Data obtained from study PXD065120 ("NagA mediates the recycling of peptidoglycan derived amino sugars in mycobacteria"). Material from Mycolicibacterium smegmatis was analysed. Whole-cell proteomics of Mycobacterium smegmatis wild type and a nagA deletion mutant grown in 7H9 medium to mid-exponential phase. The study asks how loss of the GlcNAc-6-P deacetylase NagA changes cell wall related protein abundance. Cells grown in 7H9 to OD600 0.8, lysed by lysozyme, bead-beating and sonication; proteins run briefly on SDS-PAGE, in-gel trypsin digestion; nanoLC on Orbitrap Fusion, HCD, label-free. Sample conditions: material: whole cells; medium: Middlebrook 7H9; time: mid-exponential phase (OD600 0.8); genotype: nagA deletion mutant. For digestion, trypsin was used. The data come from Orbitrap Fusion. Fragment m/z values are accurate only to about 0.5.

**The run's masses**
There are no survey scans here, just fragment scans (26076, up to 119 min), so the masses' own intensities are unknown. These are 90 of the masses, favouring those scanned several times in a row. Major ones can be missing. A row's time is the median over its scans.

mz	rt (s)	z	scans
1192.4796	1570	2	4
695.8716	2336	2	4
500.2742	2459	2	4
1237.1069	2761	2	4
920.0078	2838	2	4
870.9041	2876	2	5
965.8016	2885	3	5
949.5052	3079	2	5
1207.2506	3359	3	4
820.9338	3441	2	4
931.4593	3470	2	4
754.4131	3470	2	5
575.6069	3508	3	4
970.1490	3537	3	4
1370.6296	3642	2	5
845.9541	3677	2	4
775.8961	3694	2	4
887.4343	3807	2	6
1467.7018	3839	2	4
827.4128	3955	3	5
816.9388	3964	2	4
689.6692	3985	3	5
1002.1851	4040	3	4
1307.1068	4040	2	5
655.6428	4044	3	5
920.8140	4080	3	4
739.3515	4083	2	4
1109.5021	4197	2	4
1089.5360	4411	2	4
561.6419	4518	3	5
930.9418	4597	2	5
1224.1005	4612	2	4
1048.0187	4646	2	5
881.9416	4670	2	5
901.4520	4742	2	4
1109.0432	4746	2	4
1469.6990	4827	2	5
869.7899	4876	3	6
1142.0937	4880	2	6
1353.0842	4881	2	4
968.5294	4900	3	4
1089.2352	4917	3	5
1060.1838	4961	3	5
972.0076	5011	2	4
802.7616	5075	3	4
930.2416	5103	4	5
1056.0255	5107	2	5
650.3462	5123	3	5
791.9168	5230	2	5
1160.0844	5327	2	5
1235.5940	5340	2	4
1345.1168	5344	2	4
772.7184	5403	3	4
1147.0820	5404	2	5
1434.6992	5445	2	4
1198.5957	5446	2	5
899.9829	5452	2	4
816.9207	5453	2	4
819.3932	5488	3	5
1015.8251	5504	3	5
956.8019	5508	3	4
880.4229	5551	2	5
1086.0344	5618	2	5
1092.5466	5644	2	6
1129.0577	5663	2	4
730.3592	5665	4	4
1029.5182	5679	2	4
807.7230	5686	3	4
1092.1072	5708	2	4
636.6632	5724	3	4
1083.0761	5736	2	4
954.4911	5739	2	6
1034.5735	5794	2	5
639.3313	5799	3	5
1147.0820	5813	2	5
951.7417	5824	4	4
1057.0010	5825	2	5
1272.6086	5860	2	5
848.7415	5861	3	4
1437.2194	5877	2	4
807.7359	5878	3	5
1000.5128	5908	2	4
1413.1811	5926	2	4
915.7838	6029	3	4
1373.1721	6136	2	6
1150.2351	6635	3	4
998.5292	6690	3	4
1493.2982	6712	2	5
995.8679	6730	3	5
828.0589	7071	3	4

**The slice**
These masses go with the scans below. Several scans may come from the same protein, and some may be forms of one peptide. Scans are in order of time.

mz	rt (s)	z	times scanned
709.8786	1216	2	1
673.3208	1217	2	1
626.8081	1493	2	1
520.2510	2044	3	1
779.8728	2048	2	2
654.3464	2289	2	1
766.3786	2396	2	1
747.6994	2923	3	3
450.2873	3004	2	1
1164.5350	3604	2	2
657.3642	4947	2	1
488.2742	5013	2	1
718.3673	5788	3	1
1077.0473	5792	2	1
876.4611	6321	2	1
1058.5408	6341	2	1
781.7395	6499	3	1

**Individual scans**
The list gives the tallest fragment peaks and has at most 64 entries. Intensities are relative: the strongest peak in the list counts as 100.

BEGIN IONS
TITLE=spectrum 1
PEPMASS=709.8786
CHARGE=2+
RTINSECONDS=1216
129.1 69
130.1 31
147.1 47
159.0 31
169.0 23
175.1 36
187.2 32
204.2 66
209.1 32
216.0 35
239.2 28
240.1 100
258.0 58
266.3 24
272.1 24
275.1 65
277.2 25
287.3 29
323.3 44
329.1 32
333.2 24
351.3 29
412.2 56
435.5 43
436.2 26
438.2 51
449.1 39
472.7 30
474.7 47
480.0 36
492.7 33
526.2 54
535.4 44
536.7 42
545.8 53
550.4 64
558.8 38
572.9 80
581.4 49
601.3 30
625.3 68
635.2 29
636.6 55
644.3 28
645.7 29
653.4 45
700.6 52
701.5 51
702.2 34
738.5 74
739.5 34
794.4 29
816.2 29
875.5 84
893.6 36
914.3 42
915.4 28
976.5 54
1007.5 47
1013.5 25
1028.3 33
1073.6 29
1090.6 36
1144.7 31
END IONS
Top hit: ASVANTHIVNHAGK
Posterior probability: 0.99
Competing matches: none
Matched peaks:
ion	m/z
b3-18	240.1
y8	875.5
y7	738.5
y6	625.3
y2	204.2
y3	275.1
b3	258.0
y4	412.2
y9	976.5
y5	526.2
y10^2	545.8
p-18^2	700.6
y8^2	438.2
y11^2	581.4
y1	147.1
b10	1007.5
y10	1090.6
b9	893.6
y7 13C	739.5
b4	329.1
b2	159.0
b11	1144.7
b8	794.4

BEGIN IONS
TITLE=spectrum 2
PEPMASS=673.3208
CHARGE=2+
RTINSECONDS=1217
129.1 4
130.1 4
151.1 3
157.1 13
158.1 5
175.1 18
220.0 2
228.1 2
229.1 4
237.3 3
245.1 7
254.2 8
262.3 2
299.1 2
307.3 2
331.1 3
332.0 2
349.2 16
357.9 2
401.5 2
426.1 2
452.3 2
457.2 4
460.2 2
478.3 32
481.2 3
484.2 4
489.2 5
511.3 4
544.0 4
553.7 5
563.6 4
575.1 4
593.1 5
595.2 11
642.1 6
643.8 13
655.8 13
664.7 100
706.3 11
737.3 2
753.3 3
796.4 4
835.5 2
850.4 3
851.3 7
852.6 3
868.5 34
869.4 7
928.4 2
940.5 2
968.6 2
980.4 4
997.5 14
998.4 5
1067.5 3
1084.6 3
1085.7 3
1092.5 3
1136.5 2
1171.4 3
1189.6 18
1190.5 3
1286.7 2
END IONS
Top hit: RPQEELDESSR
Posterior probability: 0.99
Competing matches: none
Matched peaks:
ion	m/z
p-18^2	664.7
b7	868.5
y4	478.3
y10	1189.6
y1	175.1
y3	349.2
b8	997.5
y1-18	157.1
y6	706.3
y10^2	595.2
b2	254.2
b7-17	851.3
y2-17	245.1
b7 13C	869.4
b8 13C	998.4
a1	129.1
b4	511.3
b8-17	980.4
b9	1084.6
b9-17	1067.5
b7-18	850.4
b2-17	237.3
y10 13C	1190.5
y9	1092.5
b6	753.3
b9 13C	1085.7
y3-18	331.1
y7	835.5
y4-18	460.2

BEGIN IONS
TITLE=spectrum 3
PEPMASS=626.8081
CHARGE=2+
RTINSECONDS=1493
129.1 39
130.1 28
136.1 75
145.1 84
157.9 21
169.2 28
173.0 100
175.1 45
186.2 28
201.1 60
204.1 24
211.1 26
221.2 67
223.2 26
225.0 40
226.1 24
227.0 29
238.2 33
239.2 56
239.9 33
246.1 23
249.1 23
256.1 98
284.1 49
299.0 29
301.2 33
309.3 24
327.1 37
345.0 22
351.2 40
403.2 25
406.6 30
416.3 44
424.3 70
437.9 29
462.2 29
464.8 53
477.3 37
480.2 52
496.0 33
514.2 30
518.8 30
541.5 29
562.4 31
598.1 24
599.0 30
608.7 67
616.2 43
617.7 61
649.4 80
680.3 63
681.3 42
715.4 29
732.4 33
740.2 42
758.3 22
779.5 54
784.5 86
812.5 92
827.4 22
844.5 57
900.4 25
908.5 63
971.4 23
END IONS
Top hit: ATTAEVTVEM[+15.9949]GK
Posterior probability: 0.99
Competing matches: none
Matched peaks:
ion	m/z
b2	173.0
b3-18	256.1
a2	145.1
y8	908.5
y6	680.3
p-18^2	617.7
y7	779.5
y4	480.2
y3	351.2
y1-18	129.1
b4-18	327.1
y4-18	462.2
y2-18	186.2
y2	204.1
a3	246.1
b4	345.0

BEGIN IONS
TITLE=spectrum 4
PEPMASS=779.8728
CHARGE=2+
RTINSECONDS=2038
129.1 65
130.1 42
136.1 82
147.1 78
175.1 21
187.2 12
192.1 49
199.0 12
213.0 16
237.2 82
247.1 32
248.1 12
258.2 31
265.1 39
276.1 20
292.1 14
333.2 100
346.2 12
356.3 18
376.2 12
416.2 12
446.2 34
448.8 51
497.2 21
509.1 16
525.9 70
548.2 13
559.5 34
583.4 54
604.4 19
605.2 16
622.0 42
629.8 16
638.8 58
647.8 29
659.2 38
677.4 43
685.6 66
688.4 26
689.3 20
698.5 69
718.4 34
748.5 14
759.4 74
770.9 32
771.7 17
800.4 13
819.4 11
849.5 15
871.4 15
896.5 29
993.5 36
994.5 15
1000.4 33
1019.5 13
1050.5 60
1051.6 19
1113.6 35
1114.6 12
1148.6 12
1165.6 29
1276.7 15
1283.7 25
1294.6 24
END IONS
Top hit: YTEDGPHAELLGEK
Posterior probability: 0.99
Competing matches: none
Matched peaks:
ion	m/z
y3	333.2
a2	237.2
y1	147.1
y7	759.4
y10^2	525.9
y13^2	698.5
y1-18	129.1
y10	1050.5
y11^2	583.4
y8^2	448.8
b2	265.1
y9	993.5
b10	1113.6
y4	446.2
y5	559.5
b9	1000.4
b2-18	247.1
p-18^2	770.9
y11	1165.6
y12^2	647.8
y8	896.5
y6	688.4
b12	1283.7
y12	1294.6
y9^2	497.2
y2	276.1
y10 13C	1051.6
b4	509.1
b8	871.4
y9 13C	994.5
y12-18	1276.7
b5-18	548.2
b7	800.4
b10 13C	1114.6
y11-17	1148.6
b3-18	376.2

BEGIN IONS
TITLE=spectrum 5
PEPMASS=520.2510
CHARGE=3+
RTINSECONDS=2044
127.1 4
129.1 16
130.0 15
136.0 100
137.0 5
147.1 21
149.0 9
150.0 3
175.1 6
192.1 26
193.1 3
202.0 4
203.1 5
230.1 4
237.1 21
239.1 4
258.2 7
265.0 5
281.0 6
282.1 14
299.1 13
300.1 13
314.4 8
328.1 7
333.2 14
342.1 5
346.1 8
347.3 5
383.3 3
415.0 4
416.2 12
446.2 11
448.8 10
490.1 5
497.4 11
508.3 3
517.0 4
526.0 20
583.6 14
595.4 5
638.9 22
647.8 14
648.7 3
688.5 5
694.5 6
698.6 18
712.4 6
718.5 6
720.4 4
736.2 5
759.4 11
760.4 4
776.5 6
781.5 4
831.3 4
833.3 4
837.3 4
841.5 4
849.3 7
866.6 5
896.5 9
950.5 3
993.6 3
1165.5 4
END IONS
The same neutral mass as scan 4, at another charge and at about the same time. The peaks in common include that scan's y8^2, y9, y9^2, y10^2, y11, y11^2, y12^2 and y13^2.
Top hit: YTEDGPHAELLGEK
Posterior probability: 0.99
Competing matches: none
Matched peaks:
ion	m/z
immonium Y	136.0
y12-18^2	638.9
a2	237.1
y1	147.1
y10^2	526.0
y13^2	698.6
y1-18	129.1
y3	333.2
y11^2	583.6
y12^2	647.8
y4	446.2
y7	759.4
y9^2	497.4
y8^2	448.8
y8	896.5
y2-18	258.2
y6	688.5
b2	265.0
y7 13C	760.4
y11	1165.5
y9	993.6

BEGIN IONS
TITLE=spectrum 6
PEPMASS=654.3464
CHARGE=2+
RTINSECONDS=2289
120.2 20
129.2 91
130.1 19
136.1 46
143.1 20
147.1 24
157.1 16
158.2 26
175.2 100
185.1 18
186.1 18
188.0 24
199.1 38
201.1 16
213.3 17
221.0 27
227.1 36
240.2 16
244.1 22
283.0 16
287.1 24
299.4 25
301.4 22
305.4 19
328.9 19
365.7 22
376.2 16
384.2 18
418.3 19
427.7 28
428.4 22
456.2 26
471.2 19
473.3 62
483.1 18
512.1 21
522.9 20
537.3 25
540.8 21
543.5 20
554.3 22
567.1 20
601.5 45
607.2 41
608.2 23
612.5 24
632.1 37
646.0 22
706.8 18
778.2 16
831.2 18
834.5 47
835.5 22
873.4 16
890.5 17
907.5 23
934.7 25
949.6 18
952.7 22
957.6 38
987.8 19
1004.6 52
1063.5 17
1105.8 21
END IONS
Top hit: FRPESFAAQVR
Posterior probability: 0.90
Competing matches: none
Matched peaks:
ion	m/z
y1	175.2
y4	473.3
y9	1004.6
y4-17	456.2
y1-17	158.2
b2-17	287.1
y8	907.5
b3-17 or y3-18	384.2
y8-17	890.5
y1-18	157.1

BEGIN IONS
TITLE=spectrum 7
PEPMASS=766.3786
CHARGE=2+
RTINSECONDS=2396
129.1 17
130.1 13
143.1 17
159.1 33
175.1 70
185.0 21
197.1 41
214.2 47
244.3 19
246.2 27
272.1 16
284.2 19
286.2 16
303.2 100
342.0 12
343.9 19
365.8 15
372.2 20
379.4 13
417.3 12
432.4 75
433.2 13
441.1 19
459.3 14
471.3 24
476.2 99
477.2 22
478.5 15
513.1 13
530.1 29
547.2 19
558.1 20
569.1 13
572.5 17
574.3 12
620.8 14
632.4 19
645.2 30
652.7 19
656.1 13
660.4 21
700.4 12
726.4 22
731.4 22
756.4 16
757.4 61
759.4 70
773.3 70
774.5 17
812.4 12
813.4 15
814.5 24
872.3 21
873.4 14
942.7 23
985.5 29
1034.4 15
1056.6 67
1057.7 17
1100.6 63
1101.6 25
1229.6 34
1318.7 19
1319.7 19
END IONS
Top hit: GRFDAIVPEDEQR
Posterior probability: 0.99
Competing matches: none
Matched peaks:
ion	m/z
y2	303.2
b4	476.2
y3	432.4
y6	773.3
b7	759.4
y1	175.1
y9	1056.6
b10	1100.6
p-18^2	757.4
b2	214.2
b2-17	197.1
b11	1229.6
y8 or b9	985.5
b10 13C	1101.6
b4 13C	477.2
y7	872.3
b6	660.4
y11	1318.7
y4 or b5	547.2
a6	632.4
y11 13C	1319.7
y9 13C	1057.7
y6 13C	774.5
y2-17	286.2
b4-17	459.3
y7 13C	873.4
y3 13C	433.2

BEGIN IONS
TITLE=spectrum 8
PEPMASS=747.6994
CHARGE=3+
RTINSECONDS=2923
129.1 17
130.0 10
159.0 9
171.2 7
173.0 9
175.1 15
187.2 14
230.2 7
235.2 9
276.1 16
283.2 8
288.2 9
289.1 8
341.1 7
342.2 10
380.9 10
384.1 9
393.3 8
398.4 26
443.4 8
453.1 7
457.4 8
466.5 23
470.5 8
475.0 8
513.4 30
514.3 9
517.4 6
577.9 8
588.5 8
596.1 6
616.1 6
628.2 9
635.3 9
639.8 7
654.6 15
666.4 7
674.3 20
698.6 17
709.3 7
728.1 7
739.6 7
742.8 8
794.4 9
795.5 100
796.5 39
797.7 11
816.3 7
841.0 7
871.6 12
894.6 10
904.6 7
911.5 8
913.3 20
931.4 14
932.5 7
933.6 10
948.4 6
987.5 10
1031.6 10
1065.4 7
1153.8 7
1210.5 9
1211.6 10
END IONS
Top hit: ADDDPPHWFEHVPGKPQIR
Posterior probability: 0.99
Competing matches: none
Matched peaks:
ion	m/z
y7	795.5
y7 13C	796.5
y4	513.4
y15^2 or b16^2	913.3
b11^2	674.3
y6	698.6
y11^2	654.6
y1	175.1
b2	187.2
y8	894.6
y9	1031.6
b10	1210.5
y4 13C	514.3
immonium W	159.0
y2	288.2

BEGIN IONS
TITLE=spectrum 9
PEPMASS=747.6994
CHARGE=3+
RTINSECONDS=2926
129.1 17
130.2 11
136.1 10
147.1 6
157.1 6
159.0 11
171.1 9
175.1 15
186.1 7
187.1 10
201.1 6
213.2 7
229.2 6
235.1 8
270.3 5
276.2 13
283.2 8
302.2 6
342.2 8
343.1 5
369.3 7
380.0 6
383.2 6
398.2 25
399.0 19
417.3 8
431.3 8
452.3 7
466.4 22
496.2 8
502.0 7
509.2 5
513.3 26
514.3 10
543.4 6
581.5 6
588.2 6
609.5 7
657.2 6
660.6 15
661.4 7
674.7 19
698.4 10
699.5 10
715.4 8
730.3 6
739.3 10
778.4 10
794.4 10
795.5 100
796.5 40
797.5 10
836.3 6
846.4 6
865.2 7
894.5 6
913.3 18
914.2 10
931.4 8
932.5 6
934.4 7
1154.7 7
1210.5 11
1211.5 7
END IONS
The same precursor as scan 8 and at about the same time. Recurring here: that scan's b2, b10, b11^2, y1, y4, y6, y7 and y8.
Top hit: ADDDPPHWFEHVPGKPQIR
Posterior probability: 0.99
Competing matches: none
Matched peaks:
ion	m/z
y7	795.5
y7 13C	796.5
y4	513.3
y3-18 or y7^2	398.2
b11^2	674.7
y15^2 or b16^2	913.3
y1	175.1
immonium W	159.0
b10	1210.5
b2	187.1
y6	698.4
y7-17	778.4
b4	417.3
b10 13C	1211.5
b8	934.4
b7-18	730.3
y8	894.5
b3	302.2
y1-18	157.1
y2-18	270.3

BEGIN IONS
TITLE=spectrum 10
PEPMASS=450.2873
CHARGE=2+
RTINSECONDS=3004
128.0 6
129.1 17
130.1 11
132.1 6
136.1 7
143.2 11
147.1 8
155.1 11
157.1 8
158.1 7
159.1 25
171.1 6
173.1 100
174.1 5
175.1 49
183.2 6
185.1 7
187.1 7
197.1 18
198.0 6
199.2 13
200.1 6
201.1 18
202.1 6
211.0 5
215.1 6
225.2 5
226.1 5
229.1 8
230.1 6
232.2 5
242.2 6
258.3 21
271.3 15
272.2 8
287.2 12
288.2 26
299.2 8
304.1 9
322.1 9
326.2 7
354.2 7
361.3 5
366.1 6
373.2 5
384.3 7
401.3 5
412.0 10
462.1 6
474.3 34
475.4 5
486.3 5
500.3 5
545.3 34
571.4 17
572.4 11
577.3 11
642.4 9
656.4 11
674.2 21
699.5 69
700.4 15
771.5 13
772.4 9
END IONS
Top hit: SLGAAVLIR
Posterior probability: 0.99
Competing matches: none
Matched peaks:
ion	m/z
a2	173.1
y7	699.5
y1	175.1
y2	288.2
b3	258.3
b2	201.1
y5	571.4
y7 13C	700.4
y6	642.4
y1-18	157.1
y3-17	384.3
b2-18	183.2
y3	401.3
y4	500.3

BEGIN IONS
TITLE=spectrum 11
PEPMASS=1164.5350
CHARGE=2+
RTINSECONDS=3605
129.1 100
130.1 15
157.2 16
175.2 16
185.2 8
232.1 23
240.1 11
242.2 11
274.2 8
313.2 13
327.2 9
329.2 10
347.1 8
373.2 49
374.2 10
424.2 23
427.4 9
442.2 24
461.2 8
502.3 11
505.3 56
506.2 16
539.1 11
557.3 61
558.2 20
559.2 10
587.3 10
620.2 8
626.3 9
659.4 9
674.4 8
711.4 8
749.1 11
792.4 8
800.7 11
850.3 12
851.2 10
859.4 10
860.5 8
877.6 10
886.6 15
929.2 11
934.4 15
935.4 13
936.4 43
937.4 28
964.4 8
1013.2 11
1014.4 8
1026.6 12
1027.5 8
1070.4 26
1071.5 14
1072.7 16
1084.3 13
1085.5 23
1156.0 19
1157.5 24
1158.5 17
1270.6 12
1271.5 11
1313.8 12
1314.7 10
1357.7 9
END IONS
Top hit: ALKEDPGFAEISGYTEDSGEGR
Posterior probability: 0.99
Competing matches: none
Matched peaks:
ion	m/z
b5	557.3
y5	505.3
y10	1070.4
y11	1157.5
b4	442.2
y2	232.1
b4-18	424.2
b5 13C	558.2
y11 13C	1158.5
y5 13C	506.2
a2	157.2
y20^2	1072.7
y1	175.2
y17^2	886.6
y10 13C	1071.5
b3	313.2
y8	850.3
y12	1270.6
y12 13C	1271.5
a6	626.3
y6	620.2
b7	711.4
b2	185.2

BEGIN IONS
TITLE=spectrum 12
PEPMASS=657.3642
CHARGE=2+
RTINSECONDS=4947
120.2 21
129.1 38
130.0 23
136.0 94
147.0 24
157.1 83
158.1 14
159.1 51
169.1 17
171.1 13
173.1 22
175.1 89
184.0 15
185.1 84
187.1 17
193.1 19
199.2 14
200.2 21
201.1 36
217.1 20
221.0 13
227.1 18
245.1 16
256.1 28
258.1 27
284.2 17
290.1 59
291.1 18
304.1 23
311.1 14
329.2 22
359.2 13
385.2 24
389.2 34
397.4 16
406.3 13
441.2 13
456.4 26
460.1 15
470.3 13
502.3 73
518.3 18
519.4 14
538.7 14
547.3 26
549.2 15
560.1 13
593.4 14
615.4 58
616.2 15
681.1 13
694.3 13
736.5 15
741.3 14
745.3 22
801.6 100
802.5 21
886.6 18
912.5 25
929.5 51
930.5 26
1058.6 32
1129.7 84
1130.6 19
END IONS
Top hit: ALAEQWLLVDR
Posterior probability: 0.99
Competing matches: none
Matched peaks:
ion	m/z
y6	801.6
y1	175.1
y9	1129.7
b2	185.1
a2	157.1
y4	502.3
y2	290.1
y5	615.4
immonium W	159.1
y7	929.5
y3	389.2
y8	1058.6
b3	256.1
y7 13C	930.5
y7-17	912.5
b4	385.2
y6 13C	802.5
y9 13C	1130.6
y5 13C	616.2

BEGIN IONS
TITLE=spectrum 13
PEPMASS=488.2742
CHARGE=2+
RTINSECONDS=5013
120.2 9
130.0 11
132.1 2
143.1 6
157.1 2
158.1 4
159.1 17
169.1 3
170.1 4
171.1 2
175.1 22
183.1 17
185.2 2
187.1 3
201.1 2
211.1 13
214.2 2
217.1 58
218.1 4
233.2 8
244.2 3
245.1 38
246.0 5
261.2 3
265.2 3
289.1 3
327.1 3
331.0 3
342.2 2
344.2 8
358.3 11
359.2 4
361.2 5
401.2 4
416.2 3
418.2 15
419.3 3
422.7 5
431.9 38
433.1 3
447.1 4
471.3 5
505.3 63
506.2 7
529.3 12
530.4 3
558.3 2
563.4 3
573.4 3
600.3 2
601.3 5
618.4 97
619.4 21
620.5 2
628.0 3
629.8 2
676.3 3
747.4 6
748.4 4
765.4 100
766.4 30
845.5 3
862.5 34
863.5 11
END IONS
Top hit: LPFLSGWR
Posterior probability: 0.99
Competing matches: none
Matched peaks:
ion	m/z
y6	765.4
y5	618.4
y4	505.3
y7^2	431.9
y7	862.5
y6 13C	766.4
y1	175.1
y5 13C	619.4
immonium W	159.1
a2	183.1
y3	418.2
b2	211.1
y7 13C	863.5
b3	358.3
immonium F	120.2
y2-17	344.2
y4 13C	506.2
y6-18	747.4
b4	471.3
y5-17	601.3
y2	361.2
y1-17	158.1
y7-17	845.5
y3 13C	419.3
y1-18	157.1
y5-18	600.3
b5	558.3

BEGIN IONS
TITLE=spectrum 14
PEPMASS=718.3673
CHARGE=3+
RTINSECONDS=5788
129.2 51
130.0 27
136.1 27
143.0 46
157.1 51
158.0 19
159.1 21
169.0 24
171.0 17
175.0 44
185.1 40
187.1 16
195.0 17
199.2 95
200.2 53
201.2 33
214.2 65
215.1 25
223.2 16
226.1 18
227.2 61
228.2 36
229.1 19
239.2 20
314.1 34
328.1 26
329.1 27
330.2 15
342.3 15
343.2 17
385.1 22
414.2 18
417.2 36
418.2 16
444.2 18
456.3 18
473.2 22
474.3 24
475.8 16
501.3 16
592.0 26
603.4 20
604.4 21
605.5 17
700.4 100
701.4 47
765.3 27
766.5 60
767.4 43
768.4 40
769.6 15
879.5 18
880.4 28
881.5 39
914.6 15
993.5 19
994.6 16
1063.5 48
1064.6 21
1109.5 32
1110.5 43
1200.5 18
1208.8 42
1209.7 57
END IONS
Top hit: AAALEAVVDLHTFDPADLER
Posterior probability: 0.90
Competing matches: none
Matched peaks:
ion	m/z
y6	700.4
b3	214.2
y1-18	157.1
y9	1063.5
y6 13C	701.4
b2	143.0
y1	175.0
y3	417.2
y10-18^2	592.0
y9 13C	1064.6
y5	603.4
b5	456.3
y10	1200.5

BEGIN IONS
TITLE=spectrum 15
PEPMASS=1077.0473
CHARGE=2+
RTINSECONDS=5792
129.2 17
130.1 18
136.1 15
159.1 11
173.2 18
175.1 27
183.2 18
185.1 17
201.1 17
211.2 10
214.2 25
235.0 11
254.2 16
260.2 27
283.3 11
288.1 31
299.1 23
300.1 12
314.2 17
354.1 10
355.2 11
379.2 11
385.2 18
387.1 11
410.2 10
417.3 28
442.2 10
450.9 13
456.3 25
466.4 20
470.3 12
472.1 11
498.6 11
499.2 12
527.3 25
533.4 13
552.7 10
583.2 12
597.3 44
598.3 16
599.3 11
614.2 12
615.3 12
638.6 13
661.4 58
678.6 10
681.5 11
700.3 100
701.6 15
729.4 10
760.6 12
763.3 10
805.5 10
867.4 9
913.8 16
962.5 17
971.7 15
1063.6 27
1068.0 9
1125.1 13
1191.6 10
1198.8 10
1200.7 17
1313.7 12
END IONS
Same neutral mass as scan 14, at another charge and at about the same time. Recurring here: scan 14's b3, b5, y1, y3, y6, y9 and y10.
Top hit: AAALEAVVDLHTFDPADLER
Posterior probability: 0.99
Competing matches: none
Matched peaks:
ion	m/z
y6	700.3
y3	417.3
y1	175.1
y9	1063.6
b6	527.3
b3	214.2
b5	456.3
a4	299.1
y10	1200.7
y8	962.5
a6	499.2
y11	1313.7
b12	1191.6
p-18^2	1068.0

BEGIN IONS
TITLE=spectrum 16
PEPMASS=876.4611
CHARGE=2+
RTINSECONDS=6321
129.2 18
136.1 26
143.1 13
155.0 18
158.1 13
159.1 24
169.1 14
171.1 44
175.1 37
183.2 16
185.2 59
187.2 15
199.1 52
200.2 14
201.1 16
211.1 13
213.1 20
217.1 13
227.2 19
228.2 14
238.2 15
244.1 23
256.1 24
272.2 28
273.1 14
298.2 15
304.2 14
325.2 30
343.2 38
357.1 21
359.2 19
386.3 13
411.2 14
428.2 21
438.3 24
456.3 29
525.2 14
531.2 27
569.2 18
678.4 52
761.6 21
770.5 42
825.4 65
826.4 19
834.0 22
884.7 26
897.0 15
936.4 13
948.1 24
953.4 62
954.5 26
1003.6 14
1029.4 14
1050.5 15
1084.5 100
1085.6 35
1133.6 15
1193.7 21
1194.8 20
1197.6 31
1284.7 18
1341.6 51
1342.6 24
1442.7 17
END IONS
Top hit: VLPTGSIMQFFGGIER
Posterior probability: 0.99
Competing matches: none
Matched peaks:
ion	m/z
y9	1084.5
y7	825.4
y8	953.4
a2	185.2
y6	678.4
y12	1341.6
y14^2	770.5
y1	175.1
y9 13C	1085.6
y10	1197.6
y4-18	456.3
y5	531.2
y8 13C	954.5
y12 13C	1342.6
b2	213.1
y7 13C	826.4
y11	1284.7
y13	1442.7
b4	411.2
y2	304.2
y1-17	158.1

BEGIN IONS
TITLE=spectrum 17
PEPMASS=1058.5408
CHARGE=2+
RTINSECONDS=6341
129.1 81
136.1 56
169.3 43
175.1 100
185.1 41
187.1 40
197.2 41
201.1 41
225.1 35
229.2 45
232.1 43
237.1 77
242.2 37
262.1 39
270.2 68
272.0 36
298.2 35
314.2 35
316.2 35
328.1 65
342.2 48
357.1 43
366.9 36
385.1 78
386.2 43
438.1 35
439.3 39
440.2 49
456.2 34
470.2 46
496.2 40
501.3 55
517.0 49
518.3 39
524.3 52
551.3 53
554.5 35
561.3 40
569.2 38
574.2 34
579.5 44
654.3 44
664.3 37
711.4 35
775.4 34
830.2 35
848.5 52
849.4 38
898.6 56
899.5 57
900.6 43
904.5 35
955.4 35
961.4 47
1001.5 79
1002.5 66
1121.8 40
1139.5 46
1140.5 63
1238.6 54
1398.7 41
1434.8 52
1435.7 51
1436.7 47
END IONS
Top hit: LAGPDDLPVVTMAFESGAIGR
Posterior probability: 0.90
Competing matches: none
Matched peaks:
ion	m/z
y1	175.1
y12	1238.6
b6-18	551.3
y14	1434.8
y14 13C	1435.7
y11	1139.5
y2	232.1
b2	185.1
b6	569.2
b3	242.2
b7-18	664.3

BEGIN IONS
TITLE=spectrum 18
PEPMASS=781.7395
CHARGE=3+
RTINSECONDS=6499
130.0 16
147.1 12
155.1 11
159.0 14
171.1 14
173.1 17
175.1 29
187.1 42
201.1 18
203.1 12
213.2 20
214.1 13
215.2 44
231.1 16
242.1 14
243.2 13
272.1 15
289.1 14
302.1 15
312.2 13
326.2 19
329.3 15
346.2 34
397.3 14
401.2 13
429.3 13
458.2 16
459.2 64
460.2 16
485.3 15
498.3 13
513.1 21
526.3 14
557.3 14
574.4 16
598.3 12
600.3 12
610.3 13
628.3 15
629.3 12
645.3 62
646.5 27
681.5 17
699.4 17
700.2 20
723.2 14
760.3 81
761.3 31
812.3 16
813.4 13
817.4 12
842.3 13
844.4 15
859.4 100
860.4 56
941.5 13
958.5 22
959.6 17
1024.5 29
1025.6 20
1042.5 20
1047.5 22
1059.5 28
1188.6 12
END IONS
Top hit: LTDQGLALETIETVVDADIGNR
Posterior probability: 0.99
Competing matches: none
Matched peaks:
ion	m/z
y8	859.4
y7	760.3
y4	459.2
y6	645.3
y8 13C	860.4
b2	215.2
a2	187.1
y3	346.2
y7 13C	761.3
y1	175.1
b10-18	1024.5
y10	1059.5
y6 13C	646.5
y9	958.5
b10 or y10-17	1042.5
b10-18 13C	1025.6
b7	699.4
y9 13C	959.6
y5	574.4
b4	458.2
y4 13C	460.2
b6 or y6-17	628.3
a3	302.1
y2	289.1
b9	941.5
b3-18	312.2
b5-17	498.3
b6-18	610.3
y11	1188.6
a6	600.3

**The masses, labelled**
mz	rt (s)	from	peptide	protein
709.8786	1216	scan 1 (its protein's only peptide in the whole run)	ASVANTHIVNHAGK	Dioxygenase (I7FMG4) (rests on one peptide)
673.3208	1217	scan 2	RPQEELDESSR	Methyltransferase, UbiE/COQ5 family protein (A0QRA8)
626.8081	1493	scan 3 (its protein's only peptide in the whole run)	ATTAEVTVEM[+15.9949]GK	dapF (rests on one peptide)
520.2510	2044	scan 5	YTEDGPHAELLGEK	6-phosphogluconate dehydrogenase, decarboxylating (A0QND7)
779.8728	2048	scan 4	YTEDGPHAELLGEK	6-phosphogluconate dehydrogenase, decarboxylating (A0QND7)
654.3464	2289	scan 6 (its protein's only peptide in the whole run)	FRPESFAAQVR	Long-chain-fatty-acid--CoA ligase FadD13 (I7GA92) (rests on one peptide)
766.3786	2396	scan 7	GRFDAIVPEDEQR	Methyltransferase, UbiE/COQ5 family protein (A0QRA8)
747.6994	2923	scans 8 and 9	ADDDPPHWFEHVPGKPQIR	SEC-C motif domain protein (I7FFT2)
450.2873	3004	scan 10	SLGAAVLIR	pdtaS
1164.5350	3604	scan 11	ALKEDPGFAEISGYTEDSGEGR	6-phosphogluconate dehydrogenase, decarboxylating (A0QND7)
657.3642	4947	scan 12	ALAEQWLLVDR	SEC-C motif domain protein (I7FFT2)
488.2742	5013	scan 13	LPFLSGWR	Methyltransferase, UbiE/COQ5 family protein (A0QRA8)
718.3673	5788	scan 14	AAALEAVVDLHTFDPADLER	Methyltransferase, UbiE/COQ5 family protein (A0QRA8)
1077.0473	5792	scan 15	AAALEAVVDLHTFDPADLER	Methyltransferase, UbiE/COQ5 family protein (A0QRA8)
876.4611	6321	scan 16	VLPTGSIMQFFGGIER	SEC-C motif domain protein (I7FFT2)
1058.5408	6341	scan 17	LAGPDDLPVVTMAFESGAIGR	pdtaS
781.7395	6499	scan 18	LTDQGLALETIETVVDADIGNR	SEC-C motif domain protein (I7FFT2)

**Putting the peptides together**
- Scans 2, 7, 13, 14 and 15: 4 peptides of Methyltransferase, UbiE/COQ5 family protein (MSMEG_1049, A0QRA8). These scans cover residues 61-73 and 207-245 of its 326 residues.
- Scans 4, 5 and 11: 2 peptides of 6-phosphogluconate dehydrogenase, decarboxylating (MSMEG_0002, A0QND7). These scans cover residues 89-102 and 220-241 of its 297 residues.
- Scans 8, 9, 12, 16 and 18: 4 peptides of SEC-C motif domain protein (MSMEI_1247, I7FFT2). These scans cover residues 157-178, 518-528, 574-589 and 654-672 of its 801 residues.
- Scans 10 and 17: 2 peptides of Sensor histidine kinase PdtaS (pdtaS, A0QTP6). These scans cover residues 74-94 and 269-277 of its 499 residues.